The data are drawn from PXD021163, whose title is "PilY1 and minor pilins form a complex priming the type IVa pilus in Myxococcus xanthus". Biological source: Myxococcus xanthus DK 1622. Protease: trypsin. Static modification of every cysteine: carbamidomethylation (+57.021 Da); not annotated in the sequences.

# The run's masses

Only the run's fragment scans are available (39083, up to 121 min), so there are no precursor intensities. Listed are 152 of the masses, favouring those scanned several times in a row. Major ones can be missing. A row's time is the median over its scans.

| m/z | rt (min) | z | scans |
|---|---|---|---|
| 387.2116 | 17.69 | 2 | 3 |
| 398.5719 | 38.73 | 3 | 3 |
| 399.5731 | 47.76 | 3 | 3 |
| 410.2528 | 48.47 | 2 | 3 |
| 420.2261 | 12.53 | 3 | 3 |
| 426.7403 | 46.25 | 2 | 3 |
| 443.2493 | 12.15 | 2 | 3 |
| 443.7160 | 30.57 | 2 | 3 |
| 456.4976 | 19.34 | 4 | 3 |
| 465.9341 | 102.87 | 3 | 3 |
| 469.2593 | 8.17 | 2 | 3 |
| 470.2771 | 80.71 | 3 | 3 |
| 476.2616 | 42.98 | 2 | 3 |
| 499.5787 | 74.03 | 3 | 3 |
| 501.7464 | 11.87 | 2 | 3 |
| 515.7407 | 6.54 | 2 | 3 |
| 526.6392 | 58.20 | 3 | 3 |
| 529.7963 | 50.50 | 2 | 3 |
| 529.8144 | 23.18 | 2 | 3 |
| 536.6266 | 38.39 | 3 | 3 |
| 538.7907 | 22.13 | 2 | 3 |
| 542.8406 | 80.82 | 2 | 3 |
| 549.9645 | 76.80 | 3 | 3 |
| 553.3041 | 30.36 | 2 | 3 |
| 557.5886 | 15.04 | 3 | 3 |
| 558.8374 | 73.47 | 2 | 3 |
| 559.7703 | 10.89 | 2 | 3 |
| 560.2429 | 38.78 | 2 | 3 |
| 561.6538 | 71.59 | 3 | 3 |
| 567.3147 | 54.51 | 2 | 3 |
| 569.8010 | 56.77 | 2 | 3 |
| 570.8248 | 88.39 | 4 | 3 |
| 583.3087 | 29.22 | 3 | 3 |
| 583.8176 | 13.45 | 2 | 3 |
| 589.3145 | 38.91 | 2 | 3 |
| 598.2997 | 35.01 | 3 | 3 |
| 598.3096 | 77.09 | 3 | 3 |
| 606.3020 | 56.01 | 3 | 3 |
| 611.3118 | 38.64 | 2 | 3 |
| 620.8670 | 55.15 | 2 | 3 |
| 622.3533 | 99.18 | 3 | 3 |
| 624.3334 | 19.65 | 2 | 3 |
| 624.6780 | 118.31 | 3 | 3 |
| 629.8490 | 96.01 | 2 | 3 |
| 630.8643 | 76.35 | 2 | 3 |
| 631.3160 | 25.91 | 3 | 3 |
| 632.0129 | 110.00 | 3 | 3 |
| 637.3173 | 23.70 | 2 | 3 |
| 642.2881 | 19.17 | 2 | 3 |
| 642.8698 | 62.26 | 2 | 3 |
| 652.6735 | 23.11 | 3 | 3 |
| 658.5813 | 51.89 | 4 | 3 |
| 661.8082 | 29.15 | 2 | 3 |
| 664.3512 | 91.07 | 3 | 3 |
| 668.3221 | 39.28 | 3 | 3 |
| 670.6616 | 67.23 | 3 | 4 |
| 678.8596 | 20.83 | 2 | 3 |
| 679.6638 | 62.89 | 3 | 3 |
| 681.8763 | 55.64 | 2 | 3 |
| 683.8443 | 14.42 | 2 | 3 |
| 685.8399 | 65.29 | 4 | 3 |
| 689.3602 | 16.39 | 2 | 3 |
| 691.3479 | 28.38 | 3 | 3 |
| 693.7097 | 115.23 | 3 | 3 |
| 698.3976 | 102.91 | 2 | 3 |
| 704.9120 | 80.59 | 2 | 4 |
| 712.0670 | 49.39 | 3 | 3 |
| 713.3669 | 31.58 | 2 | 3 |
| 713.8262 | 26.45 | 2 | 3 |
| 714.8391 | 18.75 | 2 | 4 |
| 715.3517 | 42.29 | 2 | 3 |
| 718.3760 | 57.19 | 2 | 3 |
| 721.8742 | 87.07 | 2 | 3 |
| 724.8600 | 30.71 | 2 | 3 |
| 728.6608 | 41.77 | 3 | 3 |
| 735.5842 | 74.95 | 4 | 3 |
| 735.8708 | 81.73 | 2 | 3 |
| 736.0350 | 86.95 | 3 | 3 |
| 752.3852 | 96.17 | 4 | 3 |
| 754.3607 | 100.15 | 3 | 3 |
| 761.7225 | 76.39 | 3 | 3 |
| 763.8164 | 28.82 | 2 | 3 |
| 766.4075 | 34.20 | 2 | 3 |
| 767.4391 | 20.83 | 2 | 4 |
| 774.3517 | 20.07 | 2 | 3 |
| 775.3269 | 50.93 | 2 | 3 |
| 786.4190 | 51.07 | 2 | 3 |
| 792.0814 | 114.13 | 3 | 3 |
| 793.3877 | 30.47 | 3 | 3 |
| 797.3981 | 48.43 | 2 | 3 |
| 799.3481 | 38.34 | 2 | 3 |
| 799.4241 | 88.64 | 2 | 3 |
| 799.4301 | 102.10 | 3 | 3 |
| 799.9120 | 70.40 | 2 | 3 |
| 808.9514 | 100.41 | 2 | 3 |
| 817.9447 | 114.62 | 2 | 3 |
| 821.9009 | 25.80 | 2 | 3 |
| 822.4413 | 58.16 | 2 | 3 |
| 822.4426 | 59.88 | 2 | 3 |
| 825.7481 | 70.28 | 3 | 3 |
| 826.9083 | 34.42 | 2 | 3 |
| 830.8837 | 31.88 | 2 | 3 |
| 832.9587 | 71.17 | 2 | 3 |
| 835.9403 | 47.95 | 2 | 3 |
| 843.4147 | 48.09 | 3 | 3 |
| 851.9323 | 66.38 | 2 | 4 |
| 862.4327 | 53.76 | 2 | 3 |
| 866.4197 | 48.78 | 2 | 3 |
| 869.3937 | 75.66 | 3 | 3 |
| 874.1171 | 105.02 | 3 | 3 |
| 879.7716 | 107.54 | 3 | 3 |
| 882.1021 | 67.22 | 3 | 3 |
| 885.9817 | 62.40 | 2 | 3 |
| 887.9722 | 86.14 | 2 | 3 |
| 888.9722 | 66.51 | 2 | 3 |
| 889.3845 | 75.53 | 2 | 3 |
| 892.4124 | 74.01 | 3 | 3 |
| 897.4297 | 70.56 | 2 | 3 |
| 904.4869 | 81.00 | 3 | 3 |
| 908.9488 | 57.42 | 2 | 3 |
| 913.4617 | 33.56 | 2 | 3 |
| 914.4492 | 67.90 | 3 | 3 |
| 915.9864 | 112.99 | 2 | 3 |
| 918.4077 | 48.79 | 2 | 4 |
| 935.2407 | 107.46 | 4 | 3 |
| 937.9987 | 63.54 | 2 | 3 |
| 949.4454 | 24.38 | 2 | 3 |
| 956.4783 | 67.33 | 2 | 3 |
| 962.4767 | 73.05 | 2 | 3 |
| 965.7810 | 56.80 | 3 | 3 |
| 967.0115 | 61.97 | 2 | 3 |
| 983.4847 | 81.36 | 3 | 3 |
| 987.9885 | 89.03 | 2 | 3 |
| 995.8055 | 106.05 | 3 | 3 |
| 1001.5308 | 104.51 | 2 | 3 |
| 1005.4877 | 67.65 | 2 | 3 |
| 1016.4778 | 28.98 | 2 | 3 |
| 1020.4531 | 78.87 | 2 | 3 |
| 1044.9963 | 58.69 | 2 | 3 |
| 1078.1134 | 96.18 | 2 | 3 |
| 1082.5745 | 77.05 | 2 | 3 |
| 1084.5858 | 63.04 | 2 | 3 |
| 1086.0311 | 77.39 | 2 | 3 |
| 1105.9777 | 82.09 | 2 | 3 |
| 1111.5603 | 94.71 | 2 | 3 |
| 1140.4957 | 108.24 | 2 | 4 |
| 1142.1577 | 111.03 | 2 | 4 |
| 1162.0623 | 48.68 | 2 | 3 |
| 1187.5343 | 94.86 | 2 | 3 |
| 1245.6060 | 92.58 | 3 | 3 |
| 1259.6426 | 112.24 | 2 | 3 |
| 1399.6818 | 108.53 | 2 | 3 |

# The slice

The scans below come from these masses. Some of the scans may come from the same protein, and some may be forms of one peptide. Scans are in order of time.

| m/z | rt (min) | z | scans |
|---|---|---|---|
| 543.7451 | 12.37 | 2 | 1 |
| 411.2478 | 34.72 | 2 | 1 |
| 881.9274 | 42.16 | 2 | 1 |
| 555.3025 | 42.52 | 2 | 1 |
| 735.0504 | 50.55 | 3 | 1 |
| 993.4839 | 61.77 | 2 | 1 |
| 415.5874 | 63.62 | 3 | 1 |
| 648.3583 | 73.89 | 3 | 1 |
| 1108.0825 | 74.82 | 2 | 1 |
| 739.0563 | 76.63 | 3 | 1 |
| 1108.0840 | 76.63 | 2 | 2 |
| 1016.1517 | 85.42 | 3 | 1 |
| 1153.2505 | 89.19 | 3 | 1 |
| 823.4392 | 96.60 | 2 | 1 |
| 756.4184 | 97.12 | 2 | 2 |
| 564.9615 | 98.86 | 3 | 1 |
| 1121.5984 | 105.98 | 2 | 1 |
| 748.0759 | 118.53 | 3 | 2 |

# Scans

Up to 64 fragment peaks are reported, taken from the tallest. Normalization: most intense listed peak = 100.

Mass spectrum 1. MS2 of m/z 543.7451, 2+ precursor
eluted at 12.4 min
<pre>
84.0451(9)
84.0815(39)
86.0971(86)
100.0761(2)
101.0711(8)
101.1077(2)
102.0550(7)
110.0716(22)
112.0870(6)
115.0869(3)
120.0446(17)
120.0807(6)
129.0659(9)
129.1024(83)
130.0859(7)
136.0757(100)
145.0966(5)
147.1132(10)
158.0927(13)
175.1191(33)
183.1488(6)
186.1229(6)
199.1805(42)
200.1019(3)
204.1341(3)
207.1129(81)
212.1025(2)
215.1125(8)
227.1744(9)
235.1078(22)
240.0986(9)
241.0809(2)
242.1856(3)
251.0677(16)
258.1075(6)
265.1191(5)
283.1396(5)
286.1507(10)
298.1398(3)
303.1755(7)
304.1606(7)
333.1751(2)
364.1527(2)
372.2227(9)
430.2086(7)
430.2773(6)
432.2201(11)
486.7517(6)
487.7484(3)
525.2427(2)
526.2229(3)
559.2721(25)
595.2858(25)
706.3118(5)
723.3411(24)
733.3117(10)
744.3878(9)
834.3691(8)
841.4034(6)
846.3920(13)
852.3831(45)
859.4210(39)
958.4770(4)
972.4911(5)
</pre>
Peptide: AYEQYQER 99%
Source protein: Type II secretion system protein F domain protein (MXAN_4651, Q1D3F6)
Peak identities: imm E-H2O = 84.05, imm Q = 101.07, imm E = 102.06, imm R-NH3 = 112.09, imm Y = 136.08, y1-NH3 = 158.09, y1 = 175.12, a2 = 207.11, b2 = 235.11, y2-H2O = 286.15, y2 = 304.16, b3 = 364.15, y3 = 432.22, y4 = 595.29, y5-NH3 = 706.31, y5 = 723.34, y6-H2O = 834.37, y6 = 852.38

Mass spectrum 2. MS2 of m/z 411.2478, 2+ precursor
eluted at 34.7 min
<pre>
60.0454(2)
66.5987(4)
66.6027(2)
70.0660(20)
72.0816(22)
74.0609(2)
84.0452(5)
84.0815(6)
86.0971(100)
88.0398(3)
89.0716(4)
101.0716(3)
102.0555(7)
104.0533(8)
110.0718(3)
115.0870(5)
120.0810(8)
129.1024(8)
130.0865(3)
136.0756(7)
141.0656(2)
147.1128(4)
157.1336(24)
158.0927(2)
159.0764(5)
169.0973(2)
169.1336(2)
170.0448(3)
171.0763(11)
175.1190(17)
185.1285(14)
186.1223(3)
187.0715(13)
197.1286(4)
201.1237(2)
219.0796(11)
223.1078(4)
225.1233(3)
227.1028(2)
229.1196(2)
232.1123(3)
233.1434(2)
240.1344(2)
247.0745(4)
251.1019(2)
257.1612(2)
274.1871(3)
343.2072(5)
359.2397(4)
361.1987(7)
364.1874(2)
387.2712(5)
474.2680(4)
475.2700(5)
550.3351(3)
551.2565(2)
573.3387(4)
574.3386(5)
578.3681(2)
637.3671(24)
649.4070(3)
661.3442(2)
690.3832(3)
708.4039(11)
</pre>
Peptide: LASYLVR 99%
Source protein: DUF262 domain-containing protein (MXAN_0599, Q1DEQ6)
Peak identities: imm S = 60.05, imm V = 72.08, imm L/I = 86.10, imm Y = 136.08, int(AS-H2O) = 141.07, a2 = 157.13, y1-NH3 = 158.09, int(AS) = 159.08, y1 = 175.12, b2 = 185.13, int(SY-CO) = 223.11, int(SY) = 251.10, y2-NH3 = 257.16, y2 = 274.19, int(SYL) = 364.19, y3 = 387.27, y4 = 550.34, y5 = 637.37, y6 = 708.40

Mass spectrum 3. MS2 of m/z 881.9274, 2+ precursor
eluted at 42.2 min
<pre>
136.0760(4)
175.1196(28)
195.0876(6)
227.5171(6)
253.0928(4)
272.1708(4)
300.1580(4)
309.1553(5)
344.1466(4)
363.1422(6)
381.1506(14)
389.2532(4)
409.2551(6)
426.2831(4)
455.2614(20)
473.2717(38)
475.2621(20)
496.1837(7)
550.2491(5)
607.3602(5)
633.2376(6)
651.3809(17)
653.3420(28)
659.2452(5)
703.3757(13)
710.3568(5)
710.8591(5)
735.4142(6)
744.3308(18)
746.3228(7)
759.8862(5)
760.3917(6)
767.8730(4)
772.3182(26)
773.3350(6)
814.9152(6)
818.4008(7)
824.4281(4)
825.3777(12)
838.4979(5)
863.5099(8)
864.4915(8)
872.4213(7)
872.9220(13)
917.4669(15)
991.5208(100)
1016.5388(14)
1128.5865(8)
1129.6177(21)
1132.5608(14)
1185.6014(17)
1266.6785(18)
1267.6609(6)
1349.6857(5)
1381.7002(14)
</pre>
Peptide: unassigned

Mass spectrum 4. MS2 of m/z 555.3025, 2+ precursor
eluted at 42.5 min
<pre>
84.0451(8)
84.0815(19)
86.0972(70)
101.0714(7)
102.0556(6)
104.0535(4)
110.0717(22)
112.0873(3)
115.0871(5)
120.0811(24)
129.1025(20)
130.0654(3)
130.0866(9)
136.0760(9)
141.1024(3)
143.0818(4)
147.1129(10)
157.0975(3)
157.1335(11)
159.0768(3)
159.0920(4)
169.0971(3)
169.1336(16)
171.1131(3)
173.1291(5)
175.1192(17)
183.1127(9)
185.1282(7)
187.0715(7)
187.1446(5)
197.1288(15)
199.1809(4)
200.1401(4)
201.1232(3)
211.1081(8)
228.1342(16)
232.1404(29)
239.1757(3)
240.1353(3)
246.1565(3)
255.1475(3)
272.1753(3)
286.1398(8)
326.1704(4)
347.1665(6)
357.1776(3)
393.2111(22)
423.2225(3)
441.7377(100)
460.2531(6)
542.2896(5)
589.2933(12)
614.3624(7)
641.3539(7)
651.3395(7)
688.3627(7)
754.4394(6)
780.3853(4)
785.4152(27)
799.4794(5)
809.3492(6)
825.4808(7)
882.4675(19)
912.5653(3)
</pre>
Peptide: LNPPVEIN(deam)GR 99%
Source protein: Lipoprotein (MXAN_2660, Q1D8Z4)
Peak identities: imm E-H2O = 84.05, imm L/I = 86.10, imm E = 102.06, imm R-NH3 = 112.09, int(PV-CO) = 169.13, y1 = 175.12, int(PV) = 197.13, a2 = 200.14, b2-NH3 = 211.11, b2 = 228.13, y2 = 232.14, int(IN(deam)G) = 286.14, int(PVE) = 326.17, y3 = 347.17, y7++ = 393.21, int(PPVE) = 423.22, y8++ = 441.74, y4 = 460.25, y5 = 589.29, int(PPVEIN(deam)) = 651.34, y6 = 688.36, y7 = 785.42, y8 = 882.47

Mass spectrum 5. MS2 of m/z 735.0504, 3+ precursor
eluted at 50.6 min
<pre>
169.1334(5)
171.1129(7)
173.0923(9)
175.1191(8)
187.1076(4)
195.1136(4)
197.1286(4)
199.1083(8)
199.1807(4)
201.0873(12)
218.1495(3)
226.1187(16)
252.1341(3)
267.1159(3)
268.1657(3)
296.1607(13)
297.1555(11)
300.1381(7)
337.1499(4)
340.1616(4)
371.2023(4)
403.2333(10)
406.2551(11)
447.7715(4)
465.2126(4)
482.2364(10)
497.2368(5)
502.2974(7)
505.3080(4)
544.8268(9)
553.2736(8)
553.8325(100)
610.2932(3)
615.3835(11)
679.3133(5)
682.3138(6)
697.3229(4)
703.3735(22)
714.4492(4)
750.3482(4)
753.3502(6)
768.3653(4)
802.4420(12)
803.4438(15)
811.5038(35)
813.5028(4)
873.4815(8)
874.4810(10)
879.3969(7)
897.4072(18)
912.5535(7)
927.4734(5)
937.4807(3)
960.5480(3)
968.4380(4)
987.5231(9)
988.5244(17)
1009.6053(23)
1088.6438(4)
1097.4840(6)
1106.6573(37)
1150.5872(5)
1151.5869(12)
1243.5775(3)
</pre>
Peptide: AEPQAGQAGSAEPPTPVLVGAGAK 99%
Source protein: Bactofilin BacP (bacP, Q1D3H2)
Peak identities: int(PV-CO) = 169.13, int(PT-CO) = 171.11, a2 = 173.09, int(PP) = 195.11, int(PV) = 197.13, int(PT) = 199.11, b2 = 201.09, y2 = 218.15, int(PQ) = 226.12, int(PPT) = 296.16, int(PQA) = 297.16, y5 = 403.23, y9++ = 406.26, y10-H2O++ = 447.77, int(PQAGQ) = 482.24, b5 = 497.24, y6 = 502.30, y11++ = 505.31, y12-H2O++ = 544.83, int(PQAGQA) = 553.27, y12++ = 553.83, y7 = 615.38, b7 = 682.31, y8 = 714.45, b8 = 753.35, y9 = 811.50, b10-H2O = 879.40, b10 = 897.41, y10 = 912.55, b11 = 968.44, y11 = 1009.61, y12-H2O = 1088.64, b12 = 1097.48, y12 = 1106.66

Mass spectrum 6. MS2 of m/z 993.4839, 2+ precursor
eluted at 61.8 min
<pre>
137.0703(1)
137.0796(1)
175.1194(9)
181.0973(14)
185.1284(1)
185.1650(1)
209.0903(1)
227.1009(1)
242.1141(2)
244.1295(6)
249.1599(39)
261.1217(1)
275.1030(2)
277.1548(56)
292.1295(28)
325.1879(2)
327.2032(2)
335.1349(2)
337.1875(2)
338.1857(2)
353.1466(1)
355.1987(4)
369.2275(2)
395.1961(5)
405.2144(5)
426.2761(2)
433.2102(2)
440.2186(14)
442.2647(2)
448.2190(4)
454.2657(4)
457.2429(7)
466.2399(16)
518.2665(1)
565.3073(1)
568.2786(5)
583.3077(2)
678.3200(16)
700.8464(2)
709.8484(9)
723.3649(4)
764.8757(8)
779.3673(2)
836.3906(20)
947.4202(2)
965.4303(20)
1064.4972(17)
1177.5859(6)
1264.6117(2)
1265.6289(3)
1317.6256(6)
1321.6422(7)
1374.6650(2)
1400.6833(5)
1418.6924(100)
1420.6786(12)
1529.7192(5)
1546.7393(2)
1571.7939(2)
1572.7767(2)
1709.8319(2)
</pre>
Peptide: YLYQPGSLVEGTPDQYR 99%
Source protein: DUF262 domain-containing protein (MXAN_0599, Q1DEQ6)
Peak identities: y1 = 175.12, int(PGS) = 242.11, a2 = 249.16, b2 = 277.15, int(YQ) = 292.13, y2 = 338.19, int(PGSL) = 355.20, int(LYQ) = 405.21, b3 = 440.22, int(PGSLV) = 454.27, y3 = 466.24, b4 = 568.28, int(PGSLVE) = 583.31, y5 = 678.32, y13-H2O++ = 700.85, y13++ = 709.85, y14-H2O++ = 764.88, y6 = 779.37, y7 = 836.39, y8-H2O = 947.42, y8 = 965.43, y9 = 1064.50, y10 = 1177.59, y11 = 1264.61, y12 = 1321.64, y13-H2O = 1400.68, y13 = 1418.69, y14-NH3 = 1529.72, y14 = 1546.74, y15 = 1709.83

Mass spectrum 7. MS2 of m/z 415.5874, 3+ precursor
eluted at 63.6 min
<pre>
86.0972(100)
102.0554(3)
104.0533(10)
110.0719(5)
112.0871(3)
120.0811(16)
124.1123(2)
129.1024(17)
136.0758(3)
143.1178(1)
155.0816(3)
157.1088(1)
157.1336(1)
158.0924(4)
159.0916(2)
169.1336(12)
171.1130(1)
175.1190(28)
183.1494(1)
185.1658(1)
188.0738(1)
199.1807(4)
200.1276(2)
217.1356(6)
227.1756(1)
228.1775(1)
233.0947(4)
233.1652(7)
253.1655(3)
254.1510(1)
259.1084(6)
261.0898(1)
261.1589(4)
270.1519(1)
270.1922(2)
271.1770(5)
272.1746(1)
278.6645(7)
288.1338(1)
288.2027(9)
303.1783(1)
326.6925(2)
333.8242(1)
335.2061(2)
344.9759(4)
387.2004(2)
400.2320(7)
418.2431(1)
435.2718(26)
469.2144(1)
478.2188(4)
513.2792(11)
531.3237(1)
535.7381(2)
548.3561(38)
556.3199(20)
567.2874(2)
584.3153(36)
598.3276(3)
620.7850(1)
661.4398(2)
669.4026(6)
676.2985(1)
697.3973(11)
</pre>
Peptide: IRENALLFLR 99%
Source protein: DUF262 domain-containing protein (MXAN_0599, Q1DEQ6)
Peak identities: imm L/I = 86.10, imm E = 102.06, imm R-NH3 = 112.09, imm F = 120.08, y1-H2O = 157.11, y1-NH3 = 158.09, y1 = 175.12, int(LL-CO) = 199.18, int(LL) = 227.18, int(LF-CO) = 233.17, b2-NH3 = 253.17, int(LF) = 261.16, b2 = 270.19, y2-NH3 = 271.18, y2 = 288.20, y3-NH3 = 418.24, y3 = 435.27, b4 = 513.28, y4-NH3 = 531.32, y4 = 548.36, a5 = 556.32, b5-NH3 = 567.29, b5 = 584.32, y5 = 661.44, a6 = 669.40, b6 = 697.40

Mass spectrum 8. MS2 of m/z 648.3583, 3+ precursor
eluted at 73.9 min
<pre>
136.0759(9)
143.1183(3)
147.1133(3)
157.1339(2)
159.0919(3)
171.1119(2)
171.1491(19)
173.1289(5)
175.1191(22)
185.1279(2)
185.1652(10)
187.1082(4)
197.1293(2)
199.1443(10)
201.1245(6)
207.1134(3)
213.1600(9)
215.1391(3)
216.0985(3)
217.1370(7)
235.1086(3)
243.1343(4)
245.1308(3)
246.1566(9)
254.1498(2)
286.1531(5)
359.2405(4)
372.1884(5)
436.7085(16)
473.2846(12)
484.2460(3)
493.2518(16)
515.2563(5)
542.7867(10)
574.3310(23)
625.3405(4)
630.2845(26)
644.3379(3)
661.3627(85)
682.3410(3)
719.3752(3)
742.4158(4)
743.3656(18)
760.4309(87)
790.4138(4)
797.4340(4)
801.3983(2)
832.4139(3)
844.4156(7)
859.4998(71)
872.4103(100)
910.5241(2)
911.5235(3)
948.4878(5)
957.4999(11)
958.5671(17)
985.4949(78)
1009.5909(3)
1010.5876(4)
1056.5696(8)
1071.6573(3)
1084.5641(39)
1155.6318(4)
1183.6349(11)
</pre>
Peptide: RVGSDDLELVVVSTNIAR 99%
Source protein: Type II secretion system protein F domain protein (MXAN_4651, Q1D3F6)
Peak identities: int(IA-CO) = 157.13, int(VV-CO) = 171.15, y1 = 175.12, int(IA) = 185.13, int(LV-CO) = 185.17, int(VS) = 187.11, int(VV) = 199.14, int(LV) = 213.16, int(LE-CO) = 215.14, int(TN) = 216.10, int(LE) = 243.13, y2 = 246.16, y3 = 359.24, b7++ = 372.19, b8++ = 436.71, y4 = 473.28, b9-H2O++ = 484.25, b9++ = 493.25, b5 = 515.26, b10++ = 542.79, y5 = 574.33, b6 = 630.28, y6-NH3 = 644.34, y6 = 661.36, y7-H2O = 742.42, b7 = 743.37, y7 = 760.43, a8 = 844.42, y8 = 859.50, b8 = 872.41, a9 = 957.50, y9 = 958.57, b9 = 985.49, a10 = 1056.57, y10 = 1071.66, b10 = 1084.56, a11 = 1155.63, b11 = 1183.63

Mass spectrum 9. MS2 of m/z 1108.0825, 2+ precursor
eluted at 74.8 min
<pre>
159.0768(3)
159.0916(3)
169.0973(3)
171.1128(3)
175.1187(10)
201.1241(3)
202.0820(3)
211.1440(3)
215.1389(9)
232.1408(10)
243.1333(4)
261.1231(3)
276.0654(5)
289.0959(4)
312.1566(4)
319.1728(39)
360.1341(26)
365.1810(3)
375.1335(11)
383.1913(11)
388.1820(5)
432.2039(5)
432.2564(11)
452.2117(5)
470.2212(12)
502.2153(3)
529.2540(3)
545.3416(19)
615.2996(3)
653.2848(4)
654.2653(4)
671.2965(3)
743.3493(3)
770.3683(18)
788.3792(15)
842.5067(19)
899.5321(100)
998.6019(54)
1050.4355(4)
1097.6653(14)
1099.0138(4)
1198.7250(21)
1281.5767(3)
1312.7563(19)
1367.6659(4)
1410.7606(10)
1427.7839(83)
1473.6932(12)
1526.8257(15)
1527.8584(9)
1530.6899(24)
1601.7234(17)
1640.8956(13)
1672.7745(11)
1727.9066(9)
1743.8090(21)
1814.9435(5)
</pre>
Peptide: ELSASSNVDNTVVGPSILISGR 99%
Source protein: Bactofilin BacP (bacP, Q1D3H2)
Peak identities: int(SA) = 159.08, y1 = 175.12, int(LS) = 201.12, int(SN) = 202.08, a2 = 215.14, y2 = 232.14, b2 = 243.13, b3-H2O = 312.16, y3 = 319.17, b4-H2O = 383.19, int(SSNV) = 388.18, y4 = 432.26, b5-H2O = 470.22, y5 = 545.34, b7-H2O = 671.30, b8-H2O = 770.37, b8 = 788.38, y8 = 842.51, y9 = 899.53, y10 = 998.60, y11 = 1097.67, y12 = 1198.73, y13 = 1312.76, y14-NH3 = 1410.76, y14 = 1427.78, y16 = 1640.90, y17 = 1727.91, y18 = 1814.94
Likely also present: CQAIAAAGPNVLESLCEPCR, 2+, precursor 1108.52. Ions: b2 = 289.10, b3 = 360.13, y3 = 432.20, b8 = 743.35, y8 = 1050.44, y15 = 1672.77, y16 = 1743.81

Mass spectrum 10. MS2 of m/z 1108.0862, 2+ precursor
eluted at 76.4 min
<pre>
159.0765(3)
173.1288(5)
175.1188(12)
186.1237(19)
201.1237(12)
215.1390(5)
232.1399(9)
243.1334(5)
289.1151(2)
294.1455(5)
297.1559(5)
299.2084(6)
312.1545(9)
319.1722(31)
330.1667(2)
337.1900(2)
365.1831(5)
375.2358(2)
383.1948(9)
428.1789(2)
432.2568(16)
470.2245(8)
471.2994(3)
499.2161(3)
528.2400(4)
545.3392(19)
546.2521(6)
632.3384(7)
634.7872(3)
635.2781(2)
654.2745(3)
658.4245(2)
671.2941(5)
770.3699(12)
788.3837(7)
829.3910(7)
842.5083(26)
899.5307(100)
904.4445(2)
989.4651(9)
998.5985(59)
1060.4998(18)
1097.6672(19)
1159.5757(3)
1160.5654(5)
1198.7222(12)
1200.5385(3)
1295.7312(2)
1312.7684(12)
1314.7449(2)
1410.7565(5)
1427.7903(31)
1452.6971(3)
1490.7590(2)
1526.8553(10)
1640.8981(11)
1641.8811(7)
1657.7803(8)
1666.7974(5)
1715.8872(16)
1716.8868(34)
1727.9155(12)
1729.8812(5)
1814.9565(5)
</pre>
Same precursor as scan 9, but 2 min later. Recurring here: scan 9's y10, y11, y12, y13, y14, y16, y17 and y18.
Peptide: ELSASSNVDNTVVGPSILISGR 99%
Source protein: Bactofilin BacP (bacP, Q1D3H2)
Peak identities: int(SA) = 159.08, int(LS-CO) = 173.13, y1 = 175.12, int(LS) = 201.12, a2 = 215.14, y2 = 232.14, b2 = 243.13, int(SSN) = 289.12, b3-H2O = 312.15, y3 = 319.17, b3 = 330.17, b4-H2O = 383.19, y4 = 432.26, b5-H2O = 470.22, y5 = 545.34, y6 = 658.42, b7-H2O = 671.29, b8-H2O = 770.37, b8 = 788.38, y8 = 842.51, y9 = 899.53, y10 = 998.60, y11 = 1097.67, y12 = 1198.72, b12-NH3 = 1200.54, y13-NH3 = 1295.73, y13 = 1312.77, y14-NH3 = 1410.76, y14 = 1427.79, b15-H2O = 1452.70, y15 = 1526.86, y16 = 1640.90, y17 = 1727.92, y18 = 1814.96

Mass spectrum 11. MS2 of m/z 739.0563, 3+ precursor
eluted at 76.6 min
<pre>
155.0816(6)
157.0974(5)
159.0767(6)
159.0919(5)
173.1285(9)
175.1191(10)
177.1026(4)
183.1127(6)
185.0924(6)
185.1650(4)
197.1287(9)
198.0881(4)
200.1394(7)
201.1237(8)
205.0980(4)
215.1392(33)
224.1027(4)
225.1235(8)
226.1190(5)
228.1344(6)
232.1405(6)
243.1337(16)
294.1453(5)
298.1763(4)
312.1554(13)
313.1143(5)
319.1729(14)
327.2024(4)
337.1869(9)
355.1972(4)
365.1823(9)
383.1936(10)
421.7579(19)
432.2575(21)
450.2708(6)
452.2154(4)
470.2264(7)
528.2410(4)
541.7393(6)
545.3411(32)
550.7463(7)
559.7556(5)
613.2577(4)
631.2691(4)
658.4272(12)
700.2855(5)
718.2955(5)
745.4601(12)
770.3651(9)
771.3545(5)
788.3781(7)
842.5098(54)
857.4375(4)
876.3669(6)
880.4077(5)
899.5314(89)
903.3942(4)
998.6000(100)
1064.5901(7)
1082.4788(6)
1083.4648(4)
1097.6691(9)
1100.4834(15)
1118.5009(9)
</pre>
The same neutral mass as scan 9, at another charge, but 2 min later. The peaks in common include scan 9's y2, y3, y4, y5, y8, y9, y10 and y11.
Peptide: ELSASSNVDNTVVGPSILISGR 99%
Source protein: Bactofilin BacP (bacP, Q1D3H2)
Peak identities: int(GP) = 155.08, int(VG) = 157.10, int(SA) = 159.08, int(LS-CO) = 173.13, y1 = 175.12, int(LS-H2O) = 183.11, int(PS) = 185.09, int(LS) = 201.12, a2 = 215.14, b2-H2O = 225.12, y2 = 232.14, b2 = 243.13, int(PSI) = 298.18, b3-H2O = 312.16, y3 = 319.17, int(GPSI) = 355.20, b4-H2O = 383.19, y8++ = 421.76, y4 = 432.26, y9++ = 450.27, b5-H2O = 470.23, y5 = 545.34, y6 = 658.43, y7 = 745.46, b8-H2O = 770.37, b8-NH3 = 771.35, b8 = 788.38, y8 = 842.51, y9 = 899.53, y10 = 998.60, y11 = 1097.67, b11-H2O = 1100.48, b11 = 1118.50

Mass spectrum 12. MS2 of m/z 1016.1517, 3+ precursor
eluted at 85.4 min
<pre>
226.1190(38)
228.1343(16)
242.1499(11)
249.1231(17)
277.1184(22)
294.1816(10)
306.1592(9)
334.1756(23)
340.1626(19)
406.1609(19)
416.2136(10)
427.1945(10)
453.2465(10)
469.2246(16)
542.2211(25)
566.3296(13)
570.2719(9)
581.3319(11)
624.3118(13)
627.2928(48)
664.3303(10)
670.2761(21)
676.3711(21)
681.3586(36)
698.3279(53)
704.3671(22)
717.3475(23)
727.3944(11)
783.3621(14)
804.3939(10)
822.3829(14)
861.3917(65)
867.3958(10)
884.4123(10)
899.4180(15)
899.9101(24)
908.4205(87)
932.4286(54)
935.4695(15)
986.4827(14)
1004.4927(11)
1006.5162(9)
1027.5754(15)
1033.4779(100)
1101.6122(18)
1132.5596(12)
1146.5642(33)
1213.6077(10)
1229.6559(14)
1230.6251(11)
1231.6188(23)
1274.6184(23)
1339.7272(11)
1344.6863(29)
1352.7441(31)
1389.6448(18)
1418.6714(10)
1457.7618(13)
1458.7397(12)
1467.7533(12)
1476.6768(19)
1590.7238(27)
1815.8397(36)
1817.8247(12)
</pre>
Peptide: FEEPTISTVQVPQNSDQLTAYAGTYMR 99%
Source protein: Lipoprotein (MXAN_2660, Q1D8Z4)
Peak identities: int(PQ) = 226.12, int(VQ) = 228.13, int(QL) = 242.15, a2 = 249.12, b2 = 277.12, y2 = 306.16, int(PQN) = 340.16, b3 = 406.16, int(STVQ) = 416.21, int(PQNS) = 427.19, int(QVPQ) = 453.25, y3 = 469.22, int(PQNSD) = 542.22, y4 = 570.27, y5 = 627.29, int(PQNSDQ) = 670.28, y6 = 698.33, b6 = 717.35, y7 = 861.39, y16-H2O++ = 899.42, y16-NH3++ = 899.91, y16++ = 908.42, y8 = 932.43, b9-H2O = 986.48, b9 = 1004.49, y9 = 1033.48, b10 = 1132.56, y10 = 1146.56, b11-H2O = 1213.61, b11 = 1231.62, y11 = 1274.62, y12 = 1389.64, y13 = 1476.68, y14 = 1590.72, y16 = 1815.84

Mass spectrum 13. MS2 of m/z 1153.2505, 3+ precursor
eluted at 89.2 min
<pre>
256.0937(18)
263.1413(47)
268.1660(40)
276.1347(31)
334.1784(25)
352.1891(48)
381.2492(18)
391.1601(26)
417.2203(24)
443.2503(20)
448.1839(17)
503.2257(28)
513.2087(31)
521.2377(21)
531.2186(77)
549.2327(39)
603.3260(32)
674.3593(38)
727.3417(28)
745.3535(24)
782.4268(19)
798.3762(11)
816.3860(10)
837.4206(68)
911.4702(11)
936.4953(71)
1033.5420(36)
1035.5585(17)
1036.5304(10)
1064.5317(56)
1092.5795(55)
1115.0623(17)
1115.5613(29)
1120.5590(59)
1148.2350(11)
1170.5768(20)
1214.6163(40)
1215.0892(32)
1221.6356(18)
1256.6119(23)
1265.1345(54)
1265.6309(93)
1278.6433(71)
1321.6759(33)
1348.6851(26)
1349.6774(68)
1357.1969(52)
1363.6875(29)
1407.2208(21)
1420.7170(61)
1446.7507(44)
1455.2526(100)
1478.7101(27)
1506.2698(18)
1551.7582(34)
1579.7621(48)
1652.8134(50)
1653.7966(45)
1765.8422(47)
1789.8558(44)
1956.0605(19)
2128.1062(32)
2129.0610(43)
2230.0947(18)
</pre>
Peptide: FGAN(deam)GTPVALTAQTPLQHTMAAGEGVVYASVQNR 98%
Source protein: Lipoprotein (MXAN_2660, Q1D8Z4)
Peak identities: int(VY) = 263.14, int(PVA) = 268.17, b3 = 276.13, int(VYA) = 334.18, int(PVAL) = 381.25, b4 = 391.16, y3 = 417.22, b5 = 448.18, a6 = 521.24, b6-H2O = 531.22, b6 = 549.23, y5 = 603.33, y6 = 674.36, b8-H2O = 727.34, b8 = 745.35, b9-H2O = 798.38, b9 = 816.39, y7 = 837.42, b10-H2O = 911.47, y8 = 936.50, y9 = 1035.56, y20++ = 1064.53, y10 = 1092.58, y21++ = 1115.06, y21++ iso1 = 1115.56, y22-NH3++ = 1170.58, y23++ = 1214.62, y11 = 1221.64, y24-NH3++ = 1256.61, y24++ = 1265.13, y24++ iso1 = 1265.63, y12 = 1278.64, y25++ = 1321.68, y26-NH3++ = 1348.69, y13 = 1349.68, y26++ = 1357.20, y14 = 1420.72, y28-NH3++ = 1446.75, y28++ = 1455.25, y15 = 1551.76, y16 = 1652.81, y17 = 1789.86

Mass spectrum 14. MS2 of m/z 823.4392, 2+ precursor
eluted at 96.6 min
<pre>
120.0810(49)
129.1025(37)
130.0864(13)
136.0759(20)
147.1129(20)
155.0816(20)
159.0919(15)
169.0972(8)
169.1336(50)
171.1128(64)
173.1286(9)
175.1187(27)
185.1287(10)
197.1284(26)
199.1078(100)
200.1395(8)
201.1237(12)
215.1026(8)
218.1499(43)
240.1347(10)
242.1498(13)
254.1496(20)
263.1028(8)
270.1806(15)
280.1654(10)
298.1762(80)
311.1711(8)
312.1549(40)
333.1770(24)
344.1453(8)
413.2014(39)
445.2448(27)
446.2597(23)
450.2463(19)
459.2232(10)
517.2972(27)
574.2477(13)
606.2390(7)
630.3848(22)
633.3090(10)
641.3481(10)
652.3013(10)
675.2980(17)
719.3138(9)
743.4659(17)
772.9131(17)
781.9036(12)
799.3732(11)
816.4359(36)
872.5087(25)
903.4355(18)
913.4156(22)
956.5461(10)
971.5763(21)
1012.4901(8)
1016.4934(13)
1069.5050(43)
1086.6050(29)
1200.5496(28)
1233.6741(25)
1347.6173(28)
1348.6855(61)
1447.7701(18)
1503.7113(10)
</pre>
Peptide: TPVDFDVEILALDAK 99%
Source protein: Lipoprotein (MXAN_2660, Q1D8Z4)
Peak identities: imm F = 120.08, y1-H2O = 129.10, y1-NH3 = 130.09, y1 = 147.11, int(PV-CO) = 169.13, a2 = 171.11, int(LA) = 185.13, int(PV) = 197.13, b2 = 199.11, y2-H2O = 200.14, y2-NH3 = 201.12, int(VD) = 215.10, y2 = 218.15, int(DF) = 263.10, a3 = 270.18, b3-H2O = 280.17, b3 = 298.18, int(PVD) = 312.15, y3 = 333.18, int(DVE) = 344.15, b4 = 413.20, y4 = 446.26, int(PVDF) = 459.22, y5 = 517.30, int(PVDFD) = 574.25, y6 = 630.38, b6 = 675.30, y7 = 743.47, y14++ = 772.91, y8 = 872.51, y9 = 971.58, b9 = 1016.49, y10 = 1086.61, y11 = 1233.67, y13 = 1447.77

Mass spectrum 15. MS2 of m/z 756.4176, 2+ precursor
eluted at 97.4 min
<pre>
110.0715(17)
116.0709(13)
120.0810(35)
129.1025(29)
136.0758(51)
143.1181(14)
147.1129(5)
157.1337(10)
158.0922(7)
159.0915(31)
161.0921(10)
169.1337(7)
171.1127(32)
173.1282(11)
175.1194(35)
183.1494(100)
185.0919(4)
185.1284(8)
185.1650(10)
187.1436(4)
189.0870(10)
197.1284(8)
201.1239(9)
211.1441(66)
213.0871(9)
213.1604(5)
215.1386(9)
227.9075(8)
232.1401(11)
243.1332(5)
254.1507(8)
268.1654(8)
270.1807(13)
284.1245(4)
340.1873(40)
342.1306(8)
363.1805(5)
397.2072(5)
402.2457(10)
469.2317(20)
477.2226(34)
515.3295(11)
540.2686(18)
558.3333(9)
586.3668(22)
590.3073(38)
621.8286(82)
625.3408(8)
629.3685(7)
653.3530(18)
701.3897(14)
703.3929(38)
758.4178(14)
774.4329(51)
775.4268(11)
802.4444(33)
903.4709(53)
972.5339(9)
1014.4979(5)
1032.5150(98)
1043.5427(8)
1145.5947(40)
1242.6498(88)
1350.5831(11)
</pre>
Peptide: LGVPLEEALINMGR 99%
Source protein: Type II secretion system protein F domain protein (MXAN_4651, Q1D3F6)
Peak identities: a2 = 143.12, int(AL-CO) = 157.13, y1-NH3 = 158.09, int(VP-CO) = 169.13, b2 = 171.11, y1 = 175.12, int(PL-CO) = 183.15, int(AL) = 185.13, int(VP) = 197.13, int(PL) = 211.14, int(LE-CO) = 215.14, y2 = 232.14, int(LE) = 243.13, int(GVP) = 254.15, b3 = 270.18, int(PLE) = 340.19, y3 = 363.18, int(PLEE) = 469.23, y4 = 477.22, int(PLEEA) = 540.27, y5 = 590.31, y11++ = 621.83, int(PLEEAL) = 653.35, y6 = 703.39, y7 = 774.43, y8 = 903.47, y9-H2O = 1014.50, y9 = 1032.52, y10 = 1145.59, y11 = 1242.65
Likely also present: STWNFHLGGEYGITDALQVR, 3+, precursor 755.37. Ions: b2 = 189.09, y3 = 402.25, y4 = 515.33, y5 = 586.37, y6 = 701.39, y7 = 802.44

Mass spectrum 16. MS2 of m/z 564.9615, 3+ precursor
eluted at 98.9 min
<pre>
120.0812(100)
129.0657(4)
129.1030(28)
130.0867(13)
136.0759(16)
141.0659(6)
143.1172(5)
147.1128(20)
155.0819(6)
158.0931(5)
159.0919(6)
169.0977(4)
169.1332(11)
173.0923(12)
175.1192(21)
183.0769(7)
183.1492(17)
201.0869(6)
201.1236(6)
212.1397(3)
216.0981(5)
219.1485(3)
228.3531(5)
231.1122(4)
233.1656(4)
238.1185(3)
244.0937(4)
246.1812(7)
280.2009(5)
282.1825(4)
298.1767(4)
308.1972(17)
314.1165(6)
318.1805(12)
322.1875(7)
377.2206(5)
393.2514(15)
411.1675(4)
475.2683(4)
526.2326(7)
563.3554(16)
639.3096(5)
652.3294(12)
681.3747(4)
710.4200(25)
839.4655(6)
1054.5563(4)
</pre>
Peptide: EAMPPLSQEFGLFVK 99%
Source protein: Type II secretion system protein F domain protein (MXAN_4651, Q1D3F6)
Peak identities: imm F = 120.08, y1-H2O = 129.10, y1-NH3 = 130.09, y1 = 147.11, a2 = 173.09, b2-H2O = 183.08, b2 = 201.09, int(LS) = 201.12, int(SQ) = 216.10, y2 = 246.18, y5++ = 282.18, int(PLS) = 298.18, int(PPL) = 308.20, b3-H2O = 314.12, int(FGL) = 318.18, y3 = 393.25, b4-H2O = 411.17, b5 = 526.23, y5 = 563.36, int(PPLSQE) = 652.33, y12++ = 681.37, y6 = 710.42, y7 = 839.47, y9 = 1054.56

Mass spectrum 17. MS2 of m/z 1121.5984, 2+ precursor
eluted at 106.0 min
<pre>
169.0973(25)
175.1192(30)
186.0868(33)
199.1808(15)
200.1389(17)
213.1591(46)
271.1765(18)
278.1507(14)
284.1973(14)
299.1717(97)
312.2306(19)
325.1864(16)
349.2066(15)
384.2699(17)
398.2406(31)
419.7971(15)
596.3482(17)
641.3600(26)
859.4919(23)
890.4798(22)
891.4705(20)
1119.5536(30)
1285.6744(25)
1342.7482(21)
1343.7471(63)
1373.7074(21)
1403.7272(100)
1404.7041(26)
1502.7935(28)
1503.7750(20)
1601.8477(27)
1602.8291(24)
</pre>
Peptide: NAIVSGVVVGNINATESVELTR 90%
Source protein: Bactofilin BacP (bacP, Q1D3H2)
Peak identities: y1 = 175.12, b2 = 186.09, int(IV) = 213.16, a3 = 271.18, int(AIV) = 284.20, b3 = 299.17, b4 = 398.24, b7 = 641.36, y10 = 1119.55, y13 = 1403.73, y14 = 1502.79, y15 = 1601.85

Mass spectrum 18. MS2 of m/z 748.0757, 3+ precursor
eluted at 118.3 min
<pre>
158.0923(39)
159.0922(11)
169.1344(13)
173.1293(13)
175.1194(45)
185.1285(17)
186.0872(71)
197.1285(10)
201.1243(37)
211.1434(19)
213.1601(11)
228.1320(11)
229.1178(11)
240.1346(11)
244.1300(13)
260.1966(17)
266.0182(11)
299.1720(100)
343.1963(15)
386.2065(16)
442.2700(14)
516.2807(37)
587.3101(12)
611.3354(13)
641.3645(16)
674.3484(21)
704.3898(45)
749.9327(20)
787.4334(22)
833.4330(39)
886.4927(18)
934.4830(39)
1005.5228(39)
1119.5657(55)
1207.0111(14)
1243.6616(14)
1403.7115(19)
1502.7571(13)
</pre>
Same neutral mass as scan 17, in a different charge state, but 12 min later. The peaks in common include scan 17's b2, b3, b7, y1, y10 and y13.
Peptide: NAIVSGVVVGNINATESVELTR 99%
Source protein: Bactofilin BacP (bacP, Q1D3H2)
Peak identities: a2 = 158.09, y1 = 175.12, int(AI) = 185.13, b2 = 186.09, int(VE-CO) = 201.12, int(IV) = 213.16, int(NI) = 228.13, int(VE) = 229.12, int(VSG) = 244.13, b3 = 299.17, int(VSGV) = 343.20, b7 = 641.36, y6 = 704.39, y7 = 833.43, y8 = 934.48, y9 = 1005.52, y10 = 1119.57, y13 = 1403.71, y14 = 1502.76

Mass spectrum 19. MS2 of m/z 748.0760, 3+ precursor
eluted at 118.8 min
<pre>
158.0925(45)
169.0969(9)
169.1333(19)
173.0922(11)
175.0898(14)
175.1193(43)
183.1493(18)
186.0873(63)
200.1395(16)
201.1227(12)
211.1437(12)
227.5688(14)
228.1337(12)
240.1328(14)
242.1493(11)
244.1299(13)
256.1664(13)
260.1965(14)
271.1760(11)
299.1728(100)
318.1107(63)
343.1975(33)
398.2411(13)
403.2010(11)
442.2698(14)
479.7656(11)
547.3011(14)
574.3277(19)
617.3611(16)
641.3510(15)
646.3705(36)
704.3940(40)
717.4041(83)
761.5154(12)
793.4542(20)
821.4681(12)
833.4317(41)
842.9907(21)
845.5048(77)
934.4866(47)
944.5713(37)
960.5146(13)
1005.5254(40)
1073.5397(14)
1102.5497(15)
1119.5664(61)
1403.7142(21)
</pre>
Same precursor as scan 18. Recurring here: that scan's b3, y1, y6, y7, y8, y9, y10 and y13.
Peptide: NAIVSGVVVGNINATESVELTR 99%
Source protein: Bactofilin BacP (bacP, Q1D3H2)
Peak identities: a2 = 158.09, int(AT) = 173.09, y1 = 175.12, b2 = 186.09, int(NI-CO) = 200.14, int(NI) = 228.13, int(VSG) = 244.13, int(GVV) = 256.17, a3 = 271.18, b3 = 299.17, int(VSGV) = 343.20, b4 = 398.24, y5 = 617.36, y6 = 704.39, y7 = 833.43, y8 = 934.49, y9 = 1005.53, y10-NH3 = 1102.55, y10 = 1119.57, y13 = 1403.71
Likely also present: AMDLKVSVNDLIVKAVAMAVR, 3+, precursor 748.43. Ions: b3 = 318.11, y5 = 547.30, y6 = 646.37, y7 = 717.40, y8 = 845.50, y9 = 944.57

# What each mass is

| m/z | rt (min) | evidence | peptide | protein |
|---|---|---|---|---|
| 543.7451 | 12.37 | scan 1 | AYEQYQER | Type II secretion system protein F domain protein (Q1D3F6) |
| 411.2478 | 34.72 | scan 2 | LASYLVR | DUF262 domain-containing protein (Q1DEQ6) |
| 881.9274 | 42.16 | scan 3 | unlabelled | - |
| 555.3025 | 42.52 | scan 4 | LNPPVEIN(deam)GR | Lipoprotein (Q1D8Z4) |
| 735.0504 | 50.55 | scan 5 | AEPQAGQAGSAEPPTPVLVGAGAK | bacP |
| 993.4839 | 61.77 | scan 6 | YLYQPGSLVEGTPDQYR | DUF262 domain-containing protein (Q1DEQ6) |
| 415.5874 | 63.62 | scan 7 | IRENALLFLR | DUF262 domain-containing protein (Q1DEQ6) |
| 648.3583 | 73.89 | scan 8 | RVGSDDLELVVVSTNIAR | Type II secretion system protein F domain protein (Q1D3F6) |
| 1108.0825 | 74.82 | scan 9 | ELSASSNVDNTVVGPSILISGR | bacP |
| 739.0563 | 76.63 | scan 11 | ELSASSNVDNTVVGPSILISGR | bacP |
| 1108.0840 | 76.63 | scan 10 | ELSASSNVDNTVVGPSILISGR | bacP |
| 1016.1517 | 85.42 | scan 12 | FEEPTISTVQVPQNSDQLTAYAGTYMR | Lipoprotein (Q1D8Z4) |
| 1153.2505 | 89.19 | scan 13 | FGAN(deam)GTPVALTAQTPLQHTMAAGEGVVYASVQNR | Lipoprotein (Q1D8Z4) |
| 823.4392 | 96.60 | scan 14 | TPVDFDVEILALDAK | Lipoprotein (Q1D8Z4) |
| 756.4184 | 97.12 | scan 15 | LGVPLEEALINMGR | Type II secretion system protein F domain protein (Q1D3F6) |
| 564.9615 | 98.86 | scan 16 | EAMPPLSQEFGLFVK | Type II secretion system protein F domain protein (Q1D3F6) |
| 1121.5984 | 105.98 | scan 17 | NAIVSGVVVGNINATESVELTR | bacP |
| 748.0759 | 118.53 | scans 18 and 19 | NAIVSGVVVGNINATESVELTR | bacP |

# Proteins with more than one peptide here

- Scans 1, 8, 15 and 16: 4 peptides of Type II secretion system protein F domain protein (MXAN_4651, Q1D3F6). These scans cover residues 28-35, 137-151 and 155-186 of its 281 residues.
- Scans 2, 6 and 7: 3 peptides of DUF262 domain-containing protein (MXAN_0599, Q1DEQ6). These scans cover residues 110-126, 164-173 and 186-192 of its 560 residues.
- Scans 4, 12, 13 and 14: 4 peptides of Lipoprotein (MXAN_2660, Q1D8Z4). These scans cover residues 78-92, 183-209, 341-350 and 524-557 of its 656 residues.
- Scans 5, 9, 10, 11, 17, 18 and 19: 3 peptides of Bactofilin BacP (bacP, Q1D3H2). These scans cover residues 6-27, 66-87 and 207-230 of its 240 residues.